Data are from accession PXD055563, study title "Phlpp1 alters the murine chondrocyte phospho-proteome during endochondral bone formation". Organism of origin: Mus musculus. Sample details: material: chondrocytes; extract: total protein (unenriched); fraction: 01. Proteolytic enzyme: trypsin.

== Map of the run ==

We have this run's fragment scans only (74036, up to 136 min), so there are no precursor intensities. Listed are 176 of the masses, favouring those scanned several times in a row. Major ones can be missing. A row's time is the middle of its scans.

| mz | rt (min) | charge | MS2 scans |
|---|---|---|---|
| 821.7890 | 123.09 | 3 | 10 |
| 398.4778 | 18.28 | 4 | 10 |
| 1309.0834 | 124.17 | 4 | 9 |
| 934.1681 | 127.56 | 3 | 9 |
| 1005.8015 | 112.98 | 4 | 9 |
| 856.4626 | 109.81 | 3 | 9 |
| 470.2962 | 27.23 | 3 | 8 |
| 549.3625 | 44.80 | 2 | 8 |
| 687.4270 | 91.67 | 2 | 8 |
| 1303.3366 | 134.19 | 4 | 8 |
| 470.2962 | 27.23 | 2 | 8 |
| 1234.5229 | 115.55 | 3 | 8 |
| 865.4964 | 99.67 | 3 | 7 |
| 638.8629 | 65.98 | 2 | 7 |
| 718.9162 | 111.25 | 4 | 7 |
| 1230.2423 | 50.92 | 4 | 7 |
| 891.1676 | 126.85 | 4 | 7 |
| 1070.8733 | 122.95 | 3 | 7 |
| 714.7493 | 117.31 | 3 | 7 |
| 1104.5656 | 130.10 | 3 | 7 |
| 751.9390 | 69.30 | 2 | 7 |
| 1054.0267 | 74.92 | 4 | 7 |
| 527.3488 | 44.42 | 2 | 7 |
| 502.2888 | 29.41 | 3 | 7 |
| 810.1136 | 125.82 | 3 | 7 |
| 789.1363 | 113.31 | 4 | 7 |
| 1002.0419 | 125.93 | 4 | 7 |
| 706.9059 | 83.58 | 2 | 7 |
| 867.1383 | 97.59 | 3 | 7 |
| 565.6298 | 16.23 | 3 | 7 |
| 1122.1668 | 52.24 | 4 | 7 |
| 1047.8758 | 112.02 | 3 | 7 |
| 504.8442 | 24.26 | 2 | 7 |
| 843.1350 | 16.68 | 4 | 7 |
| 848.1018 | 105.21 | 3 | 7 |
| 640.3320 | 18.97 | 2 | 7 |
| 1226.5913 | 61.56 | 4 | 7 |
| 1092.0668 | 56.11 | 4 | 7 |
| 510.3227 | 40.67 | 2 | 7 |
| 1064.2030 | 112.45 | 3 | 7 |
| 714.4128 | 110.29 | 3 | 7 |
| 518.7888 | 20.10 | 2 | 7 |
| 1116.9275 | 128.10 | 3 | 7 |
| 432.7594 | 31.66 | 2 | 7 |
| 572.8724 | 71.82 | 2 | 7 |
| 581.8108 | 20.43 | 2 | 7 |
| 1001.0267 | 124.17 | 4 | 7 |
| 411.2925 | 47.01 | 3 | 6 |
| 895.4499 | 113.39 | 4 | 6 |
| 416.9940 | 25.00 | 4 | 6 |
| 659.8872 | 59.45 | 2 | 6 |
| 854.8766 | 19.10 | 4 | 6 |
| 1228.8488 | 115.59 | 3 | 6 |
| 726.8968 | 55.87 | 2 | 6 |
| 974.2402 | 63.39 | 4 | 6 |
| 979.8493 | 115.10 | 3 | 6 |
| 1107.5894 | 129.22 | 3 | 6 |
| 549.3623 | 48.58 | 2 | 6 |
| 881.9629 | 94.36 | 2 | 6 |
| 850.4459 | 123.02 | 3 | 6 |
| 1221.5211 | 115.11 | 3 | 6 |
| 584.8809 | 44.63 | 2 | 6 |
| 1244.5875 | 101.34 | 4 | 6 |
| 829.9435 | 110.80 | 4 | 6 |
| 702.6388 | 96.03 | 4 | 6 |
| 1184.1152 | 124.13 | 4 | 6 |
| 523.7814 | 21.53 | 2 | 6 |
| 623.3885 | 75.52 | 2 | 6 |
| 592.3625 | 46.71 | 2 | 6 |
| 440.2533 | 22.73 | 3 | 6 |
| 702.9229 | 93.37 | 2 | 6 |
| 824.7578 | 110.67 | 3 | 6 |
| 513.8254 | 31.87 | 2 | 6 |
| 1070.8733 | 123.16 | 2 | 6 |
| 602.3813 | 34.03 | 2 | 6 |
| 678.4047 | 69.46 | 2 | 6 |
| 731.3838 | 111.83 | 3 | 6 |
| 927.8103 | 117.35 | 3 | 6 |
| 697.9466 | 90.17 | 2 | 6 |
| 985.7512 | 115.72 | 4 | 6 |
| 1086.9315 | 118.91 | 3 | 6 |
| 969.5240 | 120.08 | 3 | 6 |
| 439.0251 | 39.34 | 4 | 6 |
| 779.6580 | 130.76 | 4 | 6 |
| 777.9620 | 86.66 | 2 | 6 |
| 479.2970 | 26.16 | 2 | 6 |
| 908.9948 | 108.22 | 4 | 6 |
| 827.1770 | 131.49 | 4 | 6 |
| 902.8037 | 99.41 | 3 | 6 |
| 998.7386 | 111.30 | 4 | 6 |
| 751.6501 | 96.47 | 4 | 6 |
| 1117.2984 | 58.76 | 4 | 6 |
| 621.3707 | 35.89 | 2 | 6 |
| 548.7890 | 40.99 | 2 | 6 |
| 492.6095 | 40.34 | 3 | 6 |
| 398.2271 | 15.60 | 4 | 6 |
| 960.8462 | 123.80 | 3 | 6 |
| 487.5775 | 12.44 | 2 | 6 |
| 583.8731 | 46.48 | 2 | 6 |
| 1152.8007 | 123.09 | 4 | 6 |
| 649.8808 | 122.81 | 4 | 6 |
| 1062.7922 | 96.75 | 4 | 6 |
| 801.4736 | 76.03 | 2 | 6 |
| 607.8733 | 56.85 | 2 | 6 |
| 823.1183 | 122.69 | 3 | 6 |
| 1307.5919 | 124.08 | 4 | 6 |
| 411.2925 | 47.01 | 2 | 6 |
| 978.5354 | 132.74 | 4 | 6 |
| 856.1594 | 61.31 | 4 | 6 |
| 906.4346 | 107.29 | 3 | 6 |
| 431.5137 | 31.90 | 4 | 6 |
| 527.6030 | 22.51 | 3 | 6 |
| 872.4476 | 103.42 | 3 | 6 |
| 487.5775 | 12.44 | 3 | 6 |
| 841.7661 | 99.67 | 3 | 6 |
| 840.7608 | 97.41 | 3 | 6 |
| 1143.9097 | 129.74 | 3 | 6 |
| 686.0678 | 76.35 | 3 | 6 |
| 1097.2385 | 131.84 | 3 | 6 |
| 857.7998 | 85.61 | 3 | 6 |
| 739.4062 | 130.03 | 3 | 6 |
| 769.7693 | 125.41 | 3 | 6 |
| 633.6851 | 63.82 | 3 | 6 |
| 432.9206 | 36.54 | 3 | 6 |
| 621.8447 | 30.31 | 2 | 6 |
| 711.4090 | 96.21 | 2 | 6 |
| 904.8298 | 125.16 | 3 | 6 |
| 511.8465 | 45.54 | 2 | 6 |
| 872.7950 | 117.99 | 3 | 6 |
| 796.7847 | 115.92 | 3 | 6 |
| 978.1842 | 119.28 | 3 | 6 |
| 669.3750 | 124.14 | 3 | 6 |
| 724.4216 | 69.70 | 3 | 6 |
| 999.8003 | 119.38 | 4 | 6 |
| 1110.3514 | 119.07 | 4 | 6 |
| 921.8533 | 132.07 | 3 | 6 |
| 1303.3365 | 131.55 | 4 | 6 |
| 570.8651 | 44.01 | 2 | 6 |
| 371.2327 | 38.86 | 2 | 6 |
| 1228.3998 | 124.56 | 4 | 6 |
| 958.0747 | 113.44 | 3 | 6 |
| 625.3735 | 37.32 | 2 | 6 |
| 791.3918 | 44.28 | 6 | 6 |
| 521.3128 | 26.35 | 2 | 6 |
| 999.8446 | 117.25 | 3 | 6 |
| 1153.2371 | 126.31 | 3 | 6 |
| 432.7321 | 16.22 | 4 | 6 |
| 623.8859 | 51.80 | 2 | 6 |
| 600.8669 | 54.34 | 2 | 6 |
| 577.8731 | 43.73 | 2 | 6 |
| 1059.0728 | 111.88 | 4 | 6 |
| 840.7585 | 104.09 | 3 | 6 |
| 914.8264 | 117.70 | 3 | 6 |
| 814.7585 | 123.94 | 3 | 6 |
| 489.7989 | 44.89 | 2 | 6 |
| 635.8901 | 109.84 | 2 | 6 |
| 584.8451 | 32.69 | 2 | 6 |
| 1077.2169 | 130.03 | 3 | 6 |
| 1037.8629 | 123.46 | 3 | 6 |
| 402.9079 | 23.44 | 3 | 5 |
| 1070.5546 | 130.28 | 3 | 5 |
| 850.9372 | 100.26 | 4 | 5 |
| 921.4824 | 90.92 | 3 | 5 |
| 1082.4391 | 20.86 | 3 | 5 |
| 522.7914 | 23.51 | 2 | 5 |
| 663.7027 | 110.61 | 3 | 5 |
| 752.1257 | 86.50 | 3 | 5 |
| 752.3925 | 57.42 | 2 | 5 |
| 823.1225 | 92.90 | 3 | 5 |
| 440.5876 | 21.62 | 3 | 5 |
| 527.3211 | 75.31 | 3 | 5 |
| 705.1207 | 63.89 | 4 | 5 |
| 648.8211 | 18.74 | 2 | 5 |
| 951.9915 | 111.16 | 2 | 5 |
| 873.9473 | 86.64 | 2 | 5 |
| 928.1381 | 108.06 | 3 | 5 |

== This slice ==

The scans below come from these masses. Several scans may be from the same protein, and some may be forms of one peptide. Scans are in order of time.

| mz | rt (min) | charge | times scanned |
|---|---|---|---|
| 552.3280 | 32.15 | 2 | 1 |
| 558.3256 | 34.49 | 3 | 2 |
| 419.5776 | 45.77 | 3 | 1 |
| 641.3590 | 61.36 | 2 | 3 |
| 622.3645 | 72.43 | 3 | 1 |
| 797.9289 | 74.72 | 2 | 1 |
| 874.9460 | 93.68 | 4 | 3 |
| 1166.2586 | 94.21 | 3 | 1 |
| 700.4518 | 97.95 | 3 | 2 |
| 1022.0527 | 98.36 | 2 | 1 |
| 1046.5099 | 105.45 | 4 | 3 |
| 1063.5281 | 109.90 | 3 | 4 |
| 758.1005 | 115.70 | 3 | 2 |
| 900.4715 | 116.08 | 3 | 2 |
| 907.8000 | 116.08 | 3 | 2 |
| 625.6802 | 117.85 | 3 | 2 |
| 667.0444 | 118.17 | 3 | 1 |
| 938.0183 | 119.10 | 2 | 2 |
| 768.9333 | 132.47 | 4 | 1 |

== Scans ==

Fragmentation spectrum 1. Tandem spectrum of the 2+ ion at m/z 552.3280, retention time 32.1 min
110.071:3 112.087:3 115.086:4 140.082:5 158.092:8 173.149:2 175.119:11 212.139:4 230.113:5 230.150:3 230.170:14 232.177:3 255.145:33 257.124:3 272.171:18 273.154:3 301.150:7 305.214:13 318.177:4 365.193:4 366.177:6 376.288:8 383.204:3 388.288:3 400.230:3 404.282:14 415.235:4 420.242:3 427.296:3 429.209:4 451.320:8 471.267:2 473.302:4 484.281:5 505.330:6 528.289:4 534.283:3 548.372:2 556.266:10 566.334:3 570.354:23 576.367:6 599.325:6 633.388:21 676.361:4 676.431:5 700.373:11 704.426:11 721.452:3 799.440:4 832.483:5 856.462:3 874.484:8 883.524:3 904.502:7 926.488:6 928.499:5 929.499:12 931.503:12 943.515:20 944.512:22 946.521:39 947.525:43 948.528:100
Peak assignments: [(112.087, "immonium R-NH3"), (158.092, "y1-NH3"), (175.119, "y1"), (230.113, "int TAG"), (255.145, "y2-NH3"), (257.124, "int GAQ"), (272.171, "y2"), (301.150, "int TAGA"), (305.214, "cleaved tag"), (376.288, "a1"), (383.204, "y3-NH3"), (400.230, "y3"), (404.282, "b1"), (471.267, "y4"), (505.330, "b2"), (528.289, "y5"), (548.372, "a3"), (576.367, "b3"), (599.325, "y6"), (633.388, "b4"), (676.431, "a5"), (700.373, "y7"), (704.426, "b5"), (832.483, "b6")]
ID: [+304.2071]-VTAGAQPR (prob. 0.99)
Source protein: Ubiquitin thioesterase otulin (Otulin, Q3UCV8)

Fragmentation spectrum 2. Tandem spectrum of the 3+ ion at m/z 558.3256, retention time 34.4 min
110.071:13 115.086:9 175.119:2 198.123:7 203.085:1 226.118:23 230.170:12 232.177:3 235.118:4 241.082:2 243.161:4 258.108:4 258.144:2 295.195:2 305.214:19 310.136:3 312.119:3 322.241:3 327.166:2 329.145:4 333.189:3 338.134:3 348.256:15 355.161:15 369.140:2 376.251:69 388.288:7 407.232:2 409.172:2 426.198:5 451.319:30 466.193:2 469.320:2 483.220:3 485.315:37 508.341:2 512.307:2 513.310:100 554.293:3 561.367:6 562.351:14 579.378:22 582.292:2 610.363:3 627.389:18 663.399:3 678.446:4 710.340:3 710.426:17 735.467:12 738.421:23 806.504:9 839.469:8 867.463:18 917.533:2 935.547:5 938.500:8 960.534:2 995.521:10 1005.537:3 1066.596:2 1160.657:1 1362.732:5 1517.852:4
Peak assignments: [(110.071, "immonium H"), (198.123, "int PQ-CO"), (226.118, "int PQ"), (235.118, "int HP"), (258.108, "int QE"), (305.214, "cleaved tag"), (329.145, "int QEA"), (348.256, "a1"), (355.161, "int PQE"), (376.251, "b1"), (426.198, "int PQEA"), (451.319, "y1"), (483.220, "int PQEAG"), (485.315, "a2"), (513.310, "b2"), (561.367, "y2-H2O"), (562.351, "y2-NH3"), (579.378, "y2"), (582.292, "int PQEAGV"), (610.363, "b3"), (678.446, "y3"), (710.426, "a4"), (735.467, "y4"), (738.421, "b4"), (806.504, "y5"), (839.469, "a5"), (867.463, "b5"), (917.533, "y6-H2O"), (935.547, "y6"), (938.500, "b6"), (995.521, "b7"), (1160.657, "y8")]
ID: [+304.2071]-AHPQEAGVQK[+304.2071] (prob. 0.99)
Source protein: Armadillo repeat-containing protein 6 (Armc6, Q8BNU0)

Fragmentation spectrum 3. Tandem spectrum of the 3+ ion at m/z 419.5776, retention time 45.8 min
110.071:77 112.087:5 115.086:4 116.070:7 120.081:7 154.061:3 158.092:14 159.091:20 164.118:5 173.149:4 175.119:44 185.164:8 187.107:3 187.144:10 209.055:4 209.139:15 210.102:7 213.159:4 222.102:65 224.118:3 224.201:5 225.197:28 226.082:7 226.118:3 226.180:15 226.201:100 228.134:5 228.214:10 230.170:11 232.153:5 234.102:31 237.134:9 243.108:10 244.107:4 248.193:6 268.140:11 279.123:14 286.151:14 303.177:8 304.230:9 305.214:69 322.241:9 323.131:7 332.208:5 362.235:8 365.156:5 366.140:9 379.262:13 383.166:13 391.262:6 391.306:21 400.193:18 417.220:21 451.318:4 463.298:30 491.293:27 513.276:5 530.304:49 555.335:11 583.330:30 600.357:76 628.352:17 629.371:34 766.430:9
Peak assignments: [(110.071, "immonium H"), (112.087, "immonium R-NH3"), (158.092, "y1-NH3"), (159.091, "immonium W"), (175.119, "y1"), (185.164, "int VI-CO"), (209.139, "int HV-CO"), (213.159, "int VI"), (228.134, "int IN"), (237.134, "int HV"), (243.108, "int NQ"), (286.151, "y2-NH3"), (303.177, "y2"), (305.214, "cleaved tag"), (400.193, "y3-NH3"), (417.220, "y3"), (463.298, "a1"), (491.293, "b1"), (513.276, "y4-NH3"), (530.304, "y4"), (600.357, "a2"), (628.352, "b2"), (629.371, "y5"), (766.430, "y6")]
ID: [+304.2071]-WHVINQR (prob. 0.99)
Source protein: Exportin-5 (Xpo5, Q924C1)

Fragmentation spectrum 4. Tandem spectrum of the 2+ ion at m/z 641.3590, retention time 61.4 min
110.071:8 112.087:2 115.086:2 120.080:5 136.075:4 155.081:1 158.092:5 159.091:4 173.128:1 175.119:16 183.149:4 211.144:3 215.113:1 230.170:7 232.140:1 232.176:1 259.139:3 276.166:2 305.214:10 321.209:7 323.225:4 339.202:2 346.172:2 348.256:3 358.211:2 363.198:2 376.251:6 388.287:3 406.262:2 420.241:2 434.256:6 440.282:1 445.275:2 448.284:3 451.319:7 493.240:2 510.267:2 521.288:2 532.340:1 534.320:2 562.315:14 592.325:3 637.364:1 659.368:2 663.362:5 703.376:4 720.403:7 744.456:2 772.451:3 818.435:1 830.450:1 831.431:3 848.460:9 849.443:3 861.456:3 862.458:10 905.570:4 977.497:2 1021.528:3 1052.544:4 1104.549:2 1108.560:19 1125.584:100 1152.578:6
Peak assignments: [(112.087, "immonium R-NH3"), (120.080, "immonium F"), (158.092, "y1-NH3"), (175.119, "y1"), (259.139, "y2-NH3"), (276.166, "y2"), (305.214, "cleaved tag"), (339.202, "int QPI"), (346.172, "y3-NH3"), (358.211, "int PIF"), (363.198, "y3"), (406.262, "a1"), (434.256, "b1"), (493.240, "y4-NH3"), (510.267, "y4"), (534.320, "a2"), (562.315, "b2"), (659.368, "b3"), (703.376, "y6-NH3"), (720.403, "y6"), (744.456, "a4"), (772.451, "b4"), (830.450, "y7-H2O"), (831.431, "y7-NH3"), (848.460, "y7")]
ID: [+304.2071]-EQPIFSTR (prob. 0.99)
Source protein: Homer protein homolog 3 (Homer3, Q99JP6) (or a close relative)

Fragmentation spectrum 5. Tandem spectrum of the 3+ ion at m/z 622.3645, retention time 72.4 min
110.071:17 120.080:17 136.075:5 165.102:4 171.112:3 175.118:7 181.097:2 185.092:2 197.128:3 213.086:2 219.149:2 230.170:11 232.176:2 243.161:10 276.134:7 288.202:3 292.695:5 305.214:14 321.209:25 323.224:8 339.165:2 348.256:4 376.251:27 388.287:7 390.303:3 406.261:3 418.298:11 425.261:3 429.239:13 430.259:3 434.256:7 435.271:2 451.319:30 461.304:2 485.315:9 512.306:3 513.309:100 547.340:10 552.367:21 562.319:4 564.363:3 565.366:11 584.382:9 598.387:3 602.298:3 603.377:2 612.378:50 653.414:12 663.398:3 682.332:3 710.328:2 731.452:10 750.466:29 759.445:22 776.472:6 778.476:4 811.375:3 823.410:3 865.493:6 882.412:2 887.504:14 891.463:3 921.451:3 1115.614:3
Peak assignments: [(110.071, "immonium H"), (120.080, "immonium F"), (185.092, "int DP-CO"), (213.086, "int DP"), (276.134, "int FQ"), (305.214, "cleaved tag"), (348.256, "a1"), (376.251, "b1"), (451.319, "y1"), (485.315, "a2"), (513.309, "b2"), (552.367, "y2"), (584.382, "a3"), (612.378, "b3"), (653.414, "y3"), (731.452, "a4"), (750.466, "y4"), (759.445, "b4"), (865.493, "y5"), (887.504, "b5"), (1115.614, "b7")]
ID: [+304.2071]-AHVFQIDPTTK[+304.2071] (prob. 0.99)
Source protein: Homer protein homolog 3 (Homer3, Q99JP6)
Probably co-isolated: [+304.2071]-IFVGGIK[+304.2071]EDTEEHHLR, 4+, precursor 622.85. Ions: y1 175.118, y2 288.202, y3 425.261, y4 562.319, b2 565.366, b5 778.476, y7 921.451

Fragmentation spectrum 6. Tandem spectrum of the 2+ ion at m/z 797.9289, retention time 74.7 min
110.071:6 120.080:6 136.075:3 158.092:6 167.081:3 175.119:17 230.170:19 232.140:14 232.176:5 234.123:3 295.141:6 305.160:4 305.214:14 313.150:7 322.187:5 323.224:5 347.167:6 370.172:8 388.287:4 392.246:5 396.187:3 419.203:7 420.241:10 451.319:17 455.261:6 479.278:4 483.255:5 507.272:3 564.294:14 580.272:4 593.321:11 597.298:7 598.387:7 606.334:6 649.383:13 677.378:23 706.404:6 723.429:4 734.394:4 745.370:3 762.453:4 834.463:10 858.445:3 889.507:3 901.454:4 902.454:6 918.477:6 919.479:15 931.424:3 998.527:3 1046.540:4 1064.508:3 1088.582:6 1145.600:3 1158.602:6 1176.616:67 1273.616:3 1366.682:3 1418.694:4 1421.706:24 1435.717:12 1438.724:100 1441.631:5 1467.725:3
Peak assignments: [(120.080, "immonium F"), (158.092, "y1-NH3"), (175.119, "y1"), (295.141, "int PSQ-H2O"), (305.160, "y2-NH3"), (305.214, "cleaved tag"), (313.150, "int PSQ"), (322.187, "y2"), (370.172, "int PSQG"), (392.246, "a1"), (419.203, "y3-NH3"), (420.241, "b1"), (479.278, "a2"), (483.255, "int PSQGL"), (507.272, "b2"), (564.294, "b3"), (597.298, "int PSQGLN"), (606.334, "y5"), (649.383, "a4"), (677.378, "b4"), (734.394, "y6"), (901.454, "y8-NH3"), (918.477, "y8"), (1046.540, "b8"), (1088.582, "y10")]
ID: [+304.2071]-DSGLPSQGLNFR (prob. 0.99)
Source protein: Disks large homolog 1 (Dlg1, Q811D0)

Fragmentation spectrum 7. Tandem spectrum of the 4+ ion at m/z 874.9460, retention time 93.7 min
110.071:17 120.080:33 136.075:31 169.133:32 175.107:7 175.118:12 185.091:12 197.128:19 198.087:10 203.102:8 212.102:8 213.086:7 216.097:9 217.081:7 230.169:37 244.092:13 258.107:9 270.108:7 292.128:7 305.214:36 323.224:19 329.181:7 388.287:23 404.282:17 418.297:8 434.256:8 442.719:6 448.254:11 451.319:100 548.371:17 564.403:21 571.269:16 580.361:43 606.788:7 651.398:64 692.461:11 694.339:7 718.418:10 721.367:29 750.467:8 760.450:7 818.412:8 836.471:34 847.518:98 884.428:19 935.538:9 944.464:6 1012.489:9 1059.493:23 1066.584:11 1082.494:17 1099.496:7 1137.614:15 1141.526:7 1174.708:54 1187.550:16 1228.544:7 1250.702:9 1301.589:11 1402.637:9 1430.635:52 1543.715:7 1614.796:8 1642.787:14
Peak assignments: [(120.080, "immonium F"), (169.133, "int PV-CO"), (175.107, "a2"), (185.091, "b2-H2O"), (197.128, "int PV"), (198.087, "int SQ-H2O"), (203.102, "b2"), (216.097, "int SQ"), (217.081, "int SE"), (244.092, "int DQ"), (305.214, "cleaved tag"), (451.319, "y1"), (580.361, "y2"), (651.398, "y3"), (750.467, "y4"), (847.518, "y5"), (944.464, "b8"), (1059.493, "b9"), (1187.550, "b10"), (1301.589, "b11"), (1402.637, "a12"), (1430.635, "b12"), (1543.715, "b13"), (1614.796, "a14"), (1642.787, "b14")]
ID: TTEELDRVDQNELVSASESQTGFLPVAEK[+304.2071] (prob. 0.90)
Source protein: High affinity cationic amino acid transporter 1 (Slc7a1, Q09143)

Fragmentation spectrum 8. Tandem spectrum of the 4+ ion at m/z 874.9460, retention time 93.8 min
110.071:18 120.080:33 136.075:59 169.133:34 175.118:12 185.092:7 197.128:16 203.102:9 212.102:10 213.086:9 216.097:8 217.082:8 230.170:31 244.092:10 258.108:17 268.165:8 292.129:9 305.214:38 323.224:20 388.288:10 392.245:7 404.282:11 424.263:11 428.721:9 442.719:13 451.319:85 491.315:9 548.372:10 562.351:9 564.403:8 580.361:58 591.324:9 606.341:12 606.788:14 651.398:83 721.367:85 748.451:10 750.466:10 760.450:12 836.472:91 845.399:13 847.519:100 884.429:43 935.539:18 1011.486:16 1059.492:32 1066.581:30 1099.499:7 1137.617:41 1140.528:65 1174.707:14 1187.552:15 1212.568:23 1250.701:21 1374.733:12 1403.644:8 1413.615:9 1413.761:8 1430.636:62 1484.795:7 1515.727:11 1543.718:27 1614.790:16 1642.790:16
The same precursor as scan 7 and at about the same time. The peaks in common include scan 7's b12, b13, b14, y1, y2, y3, y4 and y5.
Peak assignments: [(120.080, "immonium F"), (185.092, "b2-H2O"), (203.102, "b2"), (268.165, "int PVA"), (305.214, "cleaved tag"), (424.263, "y5(2+)"), (451.319, "y1"), (562.351, "y2-H2O"), (580.361, "y2"), (651.398, "y3"), (750.466, "y4"), (845.399, "b7"), (847.519, "y5"), (1059.492, "b9"), (1187.552, "b10"), (1413.615, "b12-NH3"), (1430.636, "b12"), (1515.727, "a13"), (1543.718, "b13"), (1614.790, "a14"), (1642.790, "b14")]
ID: TTEELDRVDQNELVSASESQTGFLPVAEK[+304.2071] (prob. 0.90)
Source protein: High affinity cationic amino acid transporter 1 (Slc7a1, Q09143)

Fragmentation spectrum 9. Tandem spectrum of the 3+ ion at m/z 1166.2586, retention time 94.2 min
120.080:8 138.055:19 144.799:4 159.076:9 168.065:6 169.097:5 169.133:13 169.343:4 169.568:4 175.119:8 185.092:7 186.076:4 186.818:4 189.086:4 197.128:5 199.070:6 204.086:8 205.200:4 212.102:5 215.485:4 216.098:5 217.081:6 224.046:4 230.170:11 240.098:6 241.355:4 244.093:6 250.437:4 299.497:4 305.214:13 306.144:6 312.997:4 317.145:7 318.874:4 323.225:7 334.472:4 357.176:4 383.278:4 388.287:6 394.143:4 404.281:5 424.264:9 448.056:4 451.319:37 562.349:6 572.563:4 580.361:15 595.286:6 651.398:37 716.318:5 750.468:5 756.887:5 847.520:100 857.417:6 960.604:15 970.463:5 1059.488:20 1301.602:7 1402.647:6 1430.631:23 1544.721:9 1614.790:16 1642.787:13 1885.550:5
The same neutral mass as scan 7, at another charge. Shared peaks include that scan's b11, b12, b14, y1, y2, y3, y4 and y5.
Peak assignments: [(120.080, "immonium F"), (159.076, "int SA"), (169.133, "int PV-CO"), (185.092, "b2-H2O"), (189.086, "int SE-CO"), (197.128, "int PV"), (199.070, "int SE-H2O"), (216.098, "int SQ"), (217.081, "int SE"), (244.093, "int DQ"), (305.214, "cleaved tag"), (306.144, "int TGF"), (317.145, "int SQT"), (357.176, "int NEL"), (424.264, "y5(2+)"), (451.319, "y1"), (562.349, "y2-H2O"), (580.361, "y2"), (651.398, "y3"), (750.468, "y4"), (847.520, "y5"), (960.604, "y6"), (1059.488, "b9"), (1301.602, "b11"), (1402.647, "a12"), (1430.631, "b12"), (1614.790, "a14"), (1642.787, "b14")]
ID: TTEELDRVDQNELVSASESQTGFLPVAEK[+304.2071] (prob. 0.90)
Source protein: High affinity cationic amino acid transporter 1 (Slc7a1, Q09143)

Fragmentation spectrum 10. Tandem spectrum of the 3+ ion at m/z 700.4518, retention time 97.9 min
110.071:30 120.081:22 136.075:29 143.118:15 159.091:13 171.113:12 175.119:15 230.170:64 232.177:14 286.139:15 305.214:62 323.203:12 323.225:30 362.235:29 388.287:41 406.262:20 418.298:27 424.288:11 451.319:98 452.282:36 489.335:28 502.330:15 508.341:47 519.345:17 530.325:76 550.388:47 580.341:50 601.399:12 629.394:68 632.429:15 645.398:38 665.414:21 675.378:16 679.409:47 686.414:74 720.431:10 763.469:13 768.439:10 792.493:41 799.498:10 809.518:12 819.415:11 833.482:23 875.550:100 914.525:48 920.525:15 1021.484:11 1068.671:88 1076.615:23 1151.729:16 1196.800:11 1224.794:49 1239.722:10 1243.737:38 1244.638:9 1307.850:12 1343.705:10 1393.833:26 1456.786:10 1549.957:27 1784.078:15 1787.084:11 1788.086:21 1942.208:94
Peak assignments: [(120.081, "immonium F"), (305.214, "cleaved tag"), (424.288, "a1"), (451.319, "y1"), (452.282, "b1"), (550.388, "y2"), (580.341, "b2"), (665.414, "y3"), (679.409, "b3"), (792.493, "b4"), (875.550, "y5"), (1196.800, "a5"), (1224.794, "b5"), (1307.850, "y6"), (1549.957, "b8")]
ID: [+304.2071]-FQVLK[+304.2071]PLDVK[+304.2071] (prob. 0.99)
Source protein: Trafficking protein particle complex subunit 13 (Trappc13, Q3TIR1)

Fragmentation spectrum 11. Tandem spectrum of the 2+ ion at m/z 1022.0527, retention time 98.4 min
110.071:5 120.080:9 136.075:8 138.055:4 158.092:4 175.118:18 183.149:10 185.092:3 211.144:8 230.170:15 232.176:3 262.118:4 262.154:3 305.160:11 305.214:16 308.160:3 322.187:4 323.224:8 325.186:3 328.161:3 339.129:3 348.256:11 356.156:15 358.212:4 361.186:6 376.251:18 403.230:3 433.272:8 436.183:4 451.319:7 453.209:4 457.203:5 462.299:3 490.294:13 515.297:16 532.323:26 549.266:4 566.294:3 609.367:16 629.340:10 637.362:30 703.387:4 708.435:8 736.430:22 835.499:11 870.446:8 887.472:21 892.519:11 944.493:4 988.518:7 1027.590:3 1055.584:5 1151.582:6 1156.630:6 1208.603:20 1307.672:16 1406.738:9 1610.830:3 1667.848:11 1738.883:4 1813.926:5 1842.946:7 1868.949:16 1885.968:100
Peak assignments: [(120.080, "immonium F"), (136.075, "immonium Y"), (158.092, "y1-NH3"), (175.118, "y1"), (183.149, "int PI-CO"), (185.092, "int PS"), (211.144, "int PI"), (262.118, "int GGF"), (305.160, "y2-NH3"), (305.214, "cleaved tag"), (322.187, "y2"), (325.186, "int NPI"), (348.256, "a1"), (356.156, "int PSGN"), (358.212, "int PIF"), (361.186, "int GGFV"), (376.251, "b1"), (433.272, "b2"), (453.209, "int PSGNP"), (462.299, "a3"), (490.294, "b3"), (515.297, "y4-NH3"), (532.323, "y4"), (566.294, "int PSGNPI"), (609.367, "a4"), (629.340, "y5-NH3"), (637.362, "b4"), (703.387, "y6"), (708.435, "a5"), (736.430, "b5"), (835.499, "b6"), (870.446, "y8-NH3"), (887.472, "y8"), (892.519, "b7"), (988.518, "y9"), (1027.590, "a8"), (1055.584, "b8"), (1151.582, "y10"), (1156.630, "b9"), (1208.603, "y11"), (1307.672, "y12"), (1406.738, "y13"), (1610.830, "y15"), (1667.848, "y16")]
ID: [+304.2071]-AGGFVVGYTPSGNPIFR (prob. 0.99)
Source protein: Exportin-5 (Xpo5, Q924C1)

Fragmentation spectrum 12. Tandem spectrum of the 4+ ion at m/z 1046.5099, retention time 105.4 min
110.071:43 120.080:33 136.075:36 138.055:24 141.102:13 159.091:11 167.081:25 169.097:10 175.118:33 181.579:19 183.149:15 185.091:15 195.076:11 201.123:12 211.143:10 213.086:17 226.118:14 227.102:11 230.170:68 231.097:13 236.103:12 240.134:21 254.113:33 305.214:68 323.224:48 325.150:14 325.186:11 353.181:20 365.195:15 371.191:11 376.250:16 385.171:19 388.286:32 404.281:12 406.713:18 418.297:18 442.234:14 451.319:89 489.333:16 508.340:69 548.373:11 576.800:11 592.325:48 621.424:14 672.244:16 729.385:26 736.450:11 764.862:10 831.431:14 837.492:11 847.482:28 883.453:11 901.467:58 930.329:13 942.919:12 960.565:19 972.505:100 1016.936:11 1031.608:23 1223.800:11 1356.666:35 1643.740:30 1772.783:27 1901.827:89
Peak assignments: [(110.071, "immonium H"), (141.102, "int AP-CO"), (167.081, "int PS-H2O"), (169.097, "int AP"), (185.091, "int PS"), (213.086, "int TE-H2O"), (231.097, "int TE"), (240.134, "int AAP"), (305.214, "cleaved tag"), (365.195, "b4(2+)"), (371.191, "int PSSV"), (385.171, "int PTAD"), (406.713, "b5-H2O(2+)"), (442.234, "b6-H2O(2+)"), (451.319, "y1"), (508.340, "y2"), (576.800, "b9-H2O(2+)"), (592.325, "b3"), (621.424, "y3"), (729.385, "b4"), (736.450, "y4"), (764.862, "b13(2+)"), (837.492, "y5"), (883.453, "b6-H2O"), (901.467, "b6"), (972.505, "b7"), (1016.936, "b17(2+)"), (1356.666, "b11"), (1643.740, "b14"), (1772.783, "b15"), (1901.827, "b16")]
ID: [+304.2071]-TADHTAAPTADGDDEEMMATEVAPSSVVELTDLGK[+304.2071] (prob. 0.90)
Source protein: Exportin-5 (Xpo5, Q924C1)

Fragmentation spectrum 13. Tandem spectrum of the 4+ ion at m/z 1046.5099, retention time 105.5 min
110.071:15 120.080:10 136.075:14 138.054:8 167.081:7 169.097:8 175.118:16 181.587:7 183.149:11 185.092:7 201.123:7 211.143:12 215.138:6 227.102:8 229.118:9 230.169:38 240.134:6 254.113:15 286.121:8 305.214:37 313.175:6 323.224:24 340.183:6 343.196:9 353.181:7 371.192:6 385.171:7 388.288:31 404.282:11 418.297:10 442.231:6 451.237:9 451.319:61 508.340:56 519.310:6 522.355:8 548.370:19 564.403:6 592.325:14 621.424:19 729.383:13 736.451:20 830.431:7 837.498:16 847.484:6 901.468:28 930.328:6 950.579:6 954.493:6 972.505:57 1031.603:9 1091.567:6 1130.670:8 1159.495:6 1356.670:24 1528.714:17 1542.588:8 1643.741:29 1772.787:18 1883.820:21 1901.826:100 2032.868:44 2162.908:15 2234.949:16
The same precursor as scan 12 and at about the same time. Shared peaks include that scan's b14, b15, b16, y1, y2, y3, y4 and y5.
Peak assignments: [(110.071, "immonium H"), (167.081, "int PS-H2O"), (169.097, "int AP"), (185.092, "int PS"), (201.123, "int EV-CO"), (215.138, "int LT"), (229.118, "int EV"), (240.134, "int AAP"), (305.214, "cleaved tag"), (371.192, "int PSSV"), (385.171, "int PTAD"), (442.231, "b6-H2O(2+)"), (451.237, "b6(2+)"), (451.319, "y1"), (508.340, "y2"), (592.325, "b3"), (621.424, "y3"), (729.383, "b4"), (736.451, "y4"), (830.431, "b5"), (837.498, "y5"), (901.468, "b6"), (950.579, "y6"), (954.493, "b7-H2O"), (972.505, "b7"), (1159.495, "b20-H2O(2+)"), (1356.670, "b11"), (1528.714, "b13"), (1643.741, "b14"), (1772.787, "b15"), (1883.820, "b16-H2O"), (1901.826, "b16"), (2032.868, "b17"), (2234.949, "b19")]
ID: [+304.2071]-TADHTAAPTADGDDEEMMATEVAPSSVVELTDLGK[+304.2071] (prob. 0.99)
Source protein: Exportin-5 (Xpo5, Q924C1)

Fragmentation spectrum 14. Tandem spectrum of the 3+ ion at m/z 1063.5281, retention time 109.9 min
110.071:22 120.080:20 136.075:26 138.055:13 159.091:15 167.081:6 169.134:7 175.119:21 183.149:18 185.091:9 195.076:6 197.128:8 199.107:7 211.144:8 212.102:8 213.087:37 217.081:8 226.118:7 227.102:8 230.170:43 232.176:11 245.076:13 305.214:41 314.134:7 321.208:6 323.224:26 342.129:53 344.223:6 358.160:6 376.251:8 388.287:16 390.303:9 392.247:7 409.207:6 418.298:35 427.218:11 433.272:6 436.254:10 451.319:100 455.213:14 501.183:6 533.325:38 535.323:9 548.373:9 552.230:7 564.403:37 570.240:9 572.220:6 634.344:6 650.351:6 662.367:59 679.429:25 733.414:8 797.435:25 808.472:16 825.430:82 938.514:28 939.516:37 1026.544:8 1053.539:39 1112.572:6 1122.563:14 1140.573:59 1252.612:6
Peak assignments: [(136.075, "immonium Y"), (167.081, "int SP-H2O"), (183.149, "int PL-CO"), (185.091, "int SP"), (211.144, "int PL"), (213.087, "int PD"), (217.081, "int DE-CO"), (245.076, "int DE"), (305.214, "cleaved tag"), (342.129, "int PDE"), (358.160, "int DEI"), (390.303, "a1"), (418.298, "b1"), (451.319, "y1"), (455.213, "int LPDE"), (533.325, "b2"), (564.403, "y2"), (570.240, "int PDEID"), (662.367, "b3"), (679.429, "y3"), (797.435, "a4"), (808.472, "y4"), (825.430, "b4"), (938.514, "b5"), (939.516, "y5"), (1026.544, "y6"), (1053.539, "b6"), (1112.572, "a7"), (1122.563, "b7-H2O"), (1140.573, "b7"), (1252.612, "y8-NH3")]
ID: [+304.2071]-LDEYLN[+0.9840]SPLPDEIDENSMEDIK[+304.2071] (prob. 0.85) / [+304.2071]-LDEYLN[+0.9840]SPLPDEIDNESMEDIK[+304.2071] (prob. 0.15)
These differ by one swap of neighbours.
Source protein: Chloride intracellular channel protein 4 (Clic4, Q9QYB1)

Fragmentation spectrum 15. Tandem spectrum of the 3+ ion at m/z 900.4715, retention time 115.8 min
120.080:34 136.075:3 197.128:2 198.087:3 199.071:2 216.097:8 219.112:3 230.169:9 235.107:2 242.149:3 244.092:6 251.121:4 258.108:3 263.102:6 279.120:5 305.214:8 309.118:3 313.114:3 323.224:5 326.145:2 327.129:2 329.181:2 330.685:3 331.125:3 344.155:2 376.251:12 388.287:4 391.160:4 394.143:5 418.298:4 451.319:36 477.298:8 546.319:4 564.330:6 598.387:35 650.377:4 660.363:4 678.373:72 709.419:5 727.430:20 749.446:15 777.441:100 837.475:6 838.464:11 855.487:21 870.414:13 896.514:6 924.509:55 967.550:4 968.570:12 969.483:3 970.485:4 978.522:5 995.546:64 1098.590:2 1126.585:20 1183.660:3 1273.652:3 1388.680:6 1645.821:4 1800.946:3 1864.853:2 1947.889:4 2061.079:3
Peak assignments: [(120.080, "immonium F"), (198.087, "int QS-H2O"), (216.097, "int QS"), (219.112, "int FA"), (235.107, "int FD-CO"), (242.149, "int QI"), (244.092, "int DQ"), (258.108, "int QE"), (263.102, "int FD"), (305.214, "cleaved tag"), (313.114, "int DQS-H2O"), (326.145, "int QSQ-H2O"), (329.181, "int SQI"), (331.125, "int DQS"), (344.155, "int QSQ"), (376.251, "b1"), (391.160, "int FDQ"), (394.143, "int MFD"), (451.319, "y1"), (477.298, "b2"), (546.319, "b3-H2O"), (564.330, "b3"), (598.387, "y2"), (650.377, "a4"), (660.363, "b4-H2O"), (678.373, "b4"), (709.419, "y3-H2O"), (727.430, "y3"), (749.446, "a5"), (777.441, "b5"), (837.475, "y4-H2O"), (838.464, "y4-NH3"), (855.487, "y4"), (896.514, "a6"), (924.509, "b6"), (967.550, "a7"), (968.570, "y5"), (978.522, "b7-NH3"), (995.546, "b7"), (1098.590, "a8"), (1126.585, "b8"), (1183.660, "y7"), (1273.652, "b9"), (1388.680, "b10")]
ID: [+304.2071]-ATSNVFAMFDQSQIQEFK[+304.2071] (prob. 0.99)
Source protein: Myosin, light chain 12A, regulatory, non-sarcomeric (Myl12a, Q6ZWQ9) (or a close relative)

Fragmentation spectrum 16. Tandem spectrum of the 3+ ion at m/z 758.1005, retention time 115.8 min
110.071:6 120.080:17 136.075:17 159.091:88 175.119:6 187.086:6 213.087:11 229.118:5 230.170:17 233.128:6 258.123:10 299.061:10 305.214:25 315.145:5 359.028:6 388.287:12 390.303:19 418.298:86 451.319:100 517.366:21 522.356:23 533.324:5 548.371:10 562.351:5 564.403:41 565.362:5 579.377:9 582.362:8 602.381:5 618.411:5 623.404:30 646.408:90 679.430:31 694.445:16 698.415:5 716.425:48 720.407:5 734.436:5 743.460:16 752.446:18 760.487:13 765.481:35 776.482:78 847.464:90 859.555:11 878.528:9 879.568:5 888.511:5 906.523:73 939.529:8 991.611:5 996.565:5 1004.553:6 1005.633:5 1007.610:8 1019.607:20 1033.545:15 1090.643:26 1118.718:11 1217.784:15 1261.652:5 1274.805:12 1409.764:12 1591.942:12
Peak assignments: [(136.075, "immonium Y"), (159.091, "immonium W"), (213.087, "int PN[+0.9840]"), (229.118, "int VE"), (258.123, "int AW"), (305.214, "cleaved tag"), (315.145, "int AWG"), (390.303, "a1"), (418.298, "b1"), (451.319, "y1"), (517.366, "b2"), (564.403, "y2"), (618.411, "a3"), (646.408, "b3"), (679.430, "y3"), (743.460, "b4"), (776.482, "y4"), (878.528, "a5"), (888.511, "b5-H2O"), (906.523, "b5"), (991.611, "a6"), (996.565, "y6"), (1019.607, "b6"), (1090.643, "b7")]
ID: [+304.2071]-IVEPYIAWGYPN[+0.9840]LK[+304.2071] (prob. 0.99)
Source protein: Large ribosomal subunit protein uL30 (Rpl7, P14148)

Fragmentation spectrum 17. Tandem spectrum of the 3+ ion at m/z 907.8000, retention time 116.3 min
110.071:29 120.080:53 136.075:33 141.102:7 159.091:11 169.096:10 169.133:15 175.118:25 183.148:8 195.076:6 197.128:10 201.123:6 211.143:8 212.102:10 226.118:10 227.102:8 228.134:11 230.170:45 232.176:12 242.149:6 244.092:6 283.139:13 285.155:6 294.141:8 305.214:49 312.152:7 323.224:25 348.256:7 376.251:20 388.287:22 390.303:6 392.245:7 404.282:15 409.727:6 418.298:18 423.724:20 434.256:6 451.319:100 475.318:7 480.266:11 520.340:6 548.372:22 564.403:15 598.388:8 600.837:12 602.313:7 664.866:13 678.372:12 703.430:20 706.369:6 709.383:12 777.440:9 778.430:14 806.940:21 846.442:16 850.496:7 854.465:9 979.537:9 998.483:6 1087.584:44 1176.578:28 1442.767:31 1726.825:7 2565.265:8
Peak assignments: [(120.080, "immonium F"), (305.214, "cleaved tag"), (348.256, "a1"), (376.251, "b1"), (451.319, "y1"), (598.388, "y2"), (678.372, "b4"), (777.440, "b5"), (1726.825, "y11")]
ID: [+304.2071]-ATSNVFAMFDQSQIQEFK[+304.2071] plus a sodium ion in place of a proton (+21.982 Da), site not determined (prob. 0.40)
Source protein: Myosin, light chain 12A, regulatory, non-sarcomeric (Myl12a, Q6ZWQ9) (or a close relative), if the peptide is right

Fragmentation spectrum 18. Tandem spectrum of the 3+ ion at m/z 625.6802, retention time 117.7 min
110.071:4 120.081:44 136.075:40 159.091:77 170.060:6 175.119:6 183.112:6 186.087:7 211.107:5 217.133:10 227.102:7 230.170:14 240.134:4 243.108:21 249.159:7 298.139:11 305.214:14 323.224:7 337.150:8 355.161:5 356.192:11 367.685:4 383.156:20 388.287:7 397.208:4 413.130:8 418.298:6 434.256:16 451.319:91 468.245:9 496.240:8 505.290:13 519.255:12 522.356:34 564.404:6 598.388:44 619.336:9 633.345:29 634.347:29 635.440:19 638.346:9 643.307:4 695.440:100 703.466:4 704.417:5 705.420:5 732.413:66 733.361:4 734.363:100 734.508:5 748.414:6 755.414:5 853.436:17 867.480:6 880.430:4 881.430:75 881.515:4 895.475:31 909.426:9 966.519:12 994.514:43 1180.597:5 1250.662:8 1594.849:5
Peak assignments: [(120.081, "immonium F"), (159.091, "immonium W"), (186.087, "int AN"), (305.214, "cleaved tag"), (434.256, "b1"), (451.319, "y1"), (505.290, "b2"), (598.388, "y2"), (619.336, "b3"), (695.440, "y3"), (734.363, "b4"), (853.436, "a5"), (881.430, "b5"), (881.515, "y4"), (966.519, "a6"), (994.514, "b6"), (1180.597, "b7")]
ID: [+304.2071]-EANN[+0.9840]FLWPFK[+304.2071] (prob. 0.98)
Source protein: Large ribosomal subunit protein uL30 (Rpl7, P14148)

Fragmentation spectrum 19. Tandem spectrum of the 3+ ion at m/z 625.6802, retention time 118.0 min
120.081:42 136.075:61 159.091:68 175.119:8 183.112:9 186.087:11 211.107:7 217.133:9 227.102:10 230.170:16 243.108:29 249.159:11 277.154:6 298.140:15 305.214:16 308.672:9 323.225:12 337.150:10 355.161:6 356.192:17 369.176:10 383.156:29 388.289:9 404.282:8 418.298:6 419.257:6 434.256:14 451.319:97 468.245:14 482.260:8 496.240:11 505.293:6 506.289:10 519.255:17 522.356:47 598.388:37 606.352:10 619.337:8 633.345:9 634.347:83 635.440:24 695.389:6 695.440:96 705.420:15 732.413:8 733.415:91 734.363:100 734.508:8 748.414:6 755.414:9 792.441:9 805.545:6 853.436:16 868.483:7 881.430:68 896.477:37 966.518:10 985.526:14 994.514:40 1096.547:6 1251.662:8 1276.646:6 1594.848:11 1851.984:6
Same precursor as scan 18 and at about the same time. Recurring here: that scan's b2, b3, b4, b5, b6, y1, y2 and y3.
Peak assignments: [(120.081, "immonium F"), (159.091, "immonium W"), (186.087, "int AN"), (305.214, "cleaved tag"), (434.256, "b1"), (451.319, "y1"), (505.293, "b2"), (598.388, "y2"), (619.337, "b3"), (695.440, "y3"), (734.363, "b4"), (853.436, "a5"), (881.430, "b5"), (966.518, "a6"), (994.514, "b6")]
ID: [+304.2071]-EANN[+0.9840]FLWPFK[+304.2071] (prob. 0.95)
Source protein: Large ribosomal subunit protein uL30 (Rpl7, P14148)

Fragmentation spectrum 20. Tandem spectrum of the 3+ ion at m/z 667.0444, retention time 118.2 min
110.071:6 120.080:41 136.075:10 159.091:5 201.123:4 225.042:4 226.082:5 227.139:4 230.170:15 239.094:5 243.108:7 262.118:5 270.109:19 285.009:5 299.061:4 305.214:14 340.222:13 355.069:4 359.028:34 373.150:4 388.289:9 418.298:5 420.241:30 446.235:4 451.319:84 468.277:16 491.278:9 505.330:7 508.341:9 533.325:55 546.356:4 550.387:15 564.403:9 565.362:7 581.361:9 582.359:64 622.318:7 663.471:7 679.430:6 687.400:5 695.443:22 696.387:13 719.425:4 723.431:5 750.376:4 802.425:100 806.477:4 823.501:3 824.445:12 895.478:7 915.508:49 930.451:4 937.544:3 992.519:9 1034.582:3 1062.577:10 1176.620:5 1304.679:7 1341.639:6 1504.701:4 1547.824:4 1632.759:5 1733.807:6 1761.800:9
Peak assignments: [(120.080, "immonium F"), (243.108, "int NQ"), (262.118, "int FN"), (270.109, "int PGD"), (305.214, "cleaved tag"), (420.241, "b1"), (451.319, "y1"), (505.330, "a2"), (533.325, "b2"), (582.359, "y2"), (687.400, "b4"), (695.443, "y3"), (802.425, "b5"), (806.477, "y4-NH3"), (823.501, "y4"), (915.508, "b6"), (937.544, "y5"), (1034.582, "a7"), (1062.577, "b7"), (1176.620, "b8"), (1304.679, "b9")]
ID: [+304.2071]-DLPGDLFNQLMK[+304.2071] (prob. 0.99)
Source protein: Trafficking protein particle complex subunit 13 (Trappc13, Q3TIR1)

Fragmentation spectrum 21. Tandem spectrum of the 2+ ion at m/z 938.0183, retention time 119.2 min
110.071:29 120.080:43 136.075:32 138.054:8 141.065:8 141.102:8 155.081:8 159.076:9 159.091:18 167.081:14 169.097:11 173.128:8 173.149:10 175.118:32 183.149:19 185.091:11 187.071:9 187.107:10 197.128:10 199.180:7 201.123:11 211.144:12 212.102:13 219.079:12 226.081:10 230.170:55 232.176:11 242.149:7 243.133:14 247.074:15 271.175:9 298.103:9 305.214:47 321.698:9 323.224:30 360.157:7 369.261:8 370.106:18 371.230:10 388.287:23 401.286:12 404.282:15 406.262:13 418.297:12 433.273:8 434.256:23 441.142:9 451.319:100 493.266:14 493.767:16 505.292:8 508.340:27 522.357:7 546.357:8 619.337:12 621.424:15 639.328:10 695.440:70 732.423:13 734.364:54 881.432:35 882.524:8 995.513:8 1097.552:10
The same neutral mass as scan 18, at another charge. Shared peaks include that scan's b1, b2, b3, b4, b5, y1 and y3.
Peak assignments: [(120.080, "immonium F"), (159.091, "immonium W"), (305.214, "cleaved tag"), (406.262, "a1"), (434.256, "b1"), (451.319, "y1"), (505.292, "b2"), (619.337, "b3"), (695.440, "y3"), (734.364, "b4"), (881.432, "b5")]
ID: [+304.2071]-EANN[+0.9840]FLWPFK[+304.2071] (prob. 0.98)
Source protein: Large ribosomal subunit protein uL30 (Rpl7, P14148)

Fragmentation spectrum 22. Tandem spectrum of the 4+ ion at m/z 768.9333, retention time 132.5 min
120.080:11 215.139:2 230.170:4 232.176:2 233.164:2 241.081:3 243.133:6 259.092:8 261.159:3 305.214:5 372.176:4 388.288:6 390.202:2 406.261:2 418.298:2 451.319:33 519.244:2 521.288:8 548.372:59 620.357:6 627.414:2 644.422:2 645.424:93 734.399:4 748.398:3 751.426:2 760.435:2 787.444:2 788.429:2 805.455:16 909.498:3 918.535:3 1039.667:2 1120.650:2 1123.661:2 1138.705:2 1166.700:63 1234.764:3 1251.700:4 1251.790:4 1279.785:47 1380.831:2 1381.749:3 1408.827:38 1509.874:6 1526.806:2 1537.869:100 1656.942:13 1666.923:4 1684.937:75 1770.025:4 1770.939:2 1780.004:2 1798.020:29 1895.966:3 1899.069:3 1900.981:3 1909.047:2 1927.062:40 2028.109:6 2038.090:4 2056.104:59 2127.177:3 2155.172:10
Peak assignments: [(120.080, "immonium F"), (215.139, "int IE-CO"), (233.164, "int FL-CO"), (241.081, "int EE-H2O"), (243.133, "int IE"), (259.092, "int EE"), (261.159, "int FL"), (305.214, "cleaved tag"), (372.176, "int IEE"), (390.202, "int EFL"), (406.261, "b1"), (451.319, "y1"), (519.244, "int IEEF"), (521.288, "b2"), (548.372, "y2"), (620.357, "b3"), (627.414, "y3-H2O"), (645.424, "y3"), (734.399, "b4"), (760.435, "b8-H2O(2+)"), (787.444, "y4-H2O"), (788.429, "y4-NH3"), (805.455, "y4"), (918.535, "y5"), (1138.705, "a5"), (1166.700, "b5"), (1251.790, "a6"), (1279.785, "b6"), (1380.831, "a7"), (1408.827, "b7"), (1509.874, "a8"), (1537.869, "b8"), (1656.942, "a9"), (1666.923, "b9-H2O"), (1684.937, "b9"), (1770.025, "a10"), (1780.004, "b10-H2O"), (1798.020, "b10"), (1899.069, "a11"), (1909.047, "b11-H2O"), (1927.062, "b11"), (2028.109, "a12"), (2038.090, "b12-H2O"), (2056.104, "b12"), (2127.177, "a13"), (2155.172, "b13")]
ID: [+304.2071]-TDVNK[+304.2071]IEEFLEEVLC[+57.0215]PPK[+304.2071] (prob. 0.99)
Source protein: Chloride intracellular channel protein 4 (Clic4, Q9QYB1)

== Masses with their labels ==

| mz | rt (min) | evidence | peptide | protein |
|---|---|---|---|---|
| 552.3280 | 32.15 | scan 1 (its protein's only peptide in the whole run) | [+304.2071]-VTAGAQPR | Otulin (rests on one peptide) |
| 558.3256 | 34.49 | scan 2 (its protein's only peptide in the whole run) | [+304.2071]-AHPQEAGVQK[+304.2071] | Armc6 (rests on one peptide) |
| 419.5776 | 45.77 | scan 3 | [+304.2071]-WHVINQR | Xpo5 |
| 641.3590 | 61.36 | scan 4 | [+304.2071]-EQPIFSTR | Homer3 (or a close relative) |
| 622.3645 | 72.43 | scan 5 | [+304.2071]-AHVFQIDPTTK[+304.2071] | Homer3 |
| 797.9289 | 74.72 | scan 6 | [+304.2071]-DSGLPSQGLNFR | Dlg1 |
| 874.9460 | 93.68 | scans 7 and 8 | TTEELDRVDQNELVSASESQTGFLPVAEK[+304.2071] | Slc7a1 |
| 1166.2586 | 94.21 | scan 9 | TTEELDRVDQNELVSASESQTGFLPVAEK[+304.2071] | Slc7a1 |
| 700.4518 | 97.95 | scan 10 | [+304.2071]-FQVLK[+304.2071]PLDVK[+304.2071] | Trappc13 |
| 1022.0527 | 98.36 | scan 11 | [+304.2071]-AGGFVVGYTPSGNPIFR | Xpo5 |
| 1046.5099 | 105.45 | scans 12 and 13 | [+304.2071]-TADHTAAPTADGDDEEMMATEVAPSSVVELTDLGK[+304.2071] | Xpo5 |
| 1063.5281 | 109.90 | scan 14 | [+304.2071]-LDEYLN[+0.9840]SPLPDEIDENSMEDIK[+304.2071] | Clic4 |
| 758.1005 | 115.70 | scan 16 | [+304.2071]-IVEPYIAWGYPN[+0.9840]LK[+304.2071] | Rpl7 |
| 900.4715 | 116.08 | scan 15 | [+304.2071]-ATSNVFAMFDQSQIQEFK[+304.2071] | Myl12a (or a close relative) |
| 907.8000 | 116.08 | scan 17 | [+304.2071]-ATSNVFAMFDQSQIQEFK[+304.2071], carrying a sodium ion in place of a proton (+21.982 Da) at an undetermined site (only a guess) | Myl12a (or a close relative), if the peptide is right |
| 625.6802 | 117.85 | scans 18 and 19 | [+304.2071]-EANN[+0.9840]FLWPFK[+304.2071] | Rpl7 |
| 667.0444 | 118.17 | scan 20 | [+304.2071]-DLPGDLFNQLMK[+304.2071] | Trappc13 |
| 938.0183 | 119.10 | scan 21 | [+304.2071]-EANN[+0.9840]FLWPFK[+304.2071] | Rpl7 |
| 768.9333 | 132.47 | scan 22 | [+304.2071]-TDVNK[+304.2071]IEEFLEEVLC[+57.0215]PPK[+304.2071] | Clic4 |

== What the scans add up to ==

- Scans 3, 11, 12 and 13: 3 peptides of Exportin-5 (Xpo5, Q924C1). These scans cover residues 746-762, 931-937 and 982-1016 of its 1204 residues.
- Scans 4 and 5: 2 peptides of Homer protein homolog 3 (Homer3, Q99JP6). These scans cover residues 6-24 of its 356 residues. 1 of the peptides could also come from a close relative.
- Scans 10 and 20: 2 peptides of Trafficking protein particle complex subunit 13 (Trappc13, Q3TIR1). These scans cover residues 36-47 and 166-175 of its 417 residues.
- Scans 14 and 22: 2 peptides of Chloride intracellular channel protein 4 (Clic4, Q9QYB1). These scans cover residues 86-103 and 151-172 of its 253 residues.
- Scans 16, 18, 19 and 21: 2 peptides of Large ribosomal subunit protein uL30 (Rpl7, P14148). These scans cover residues 157-170 and 225-234 of its 270 residues.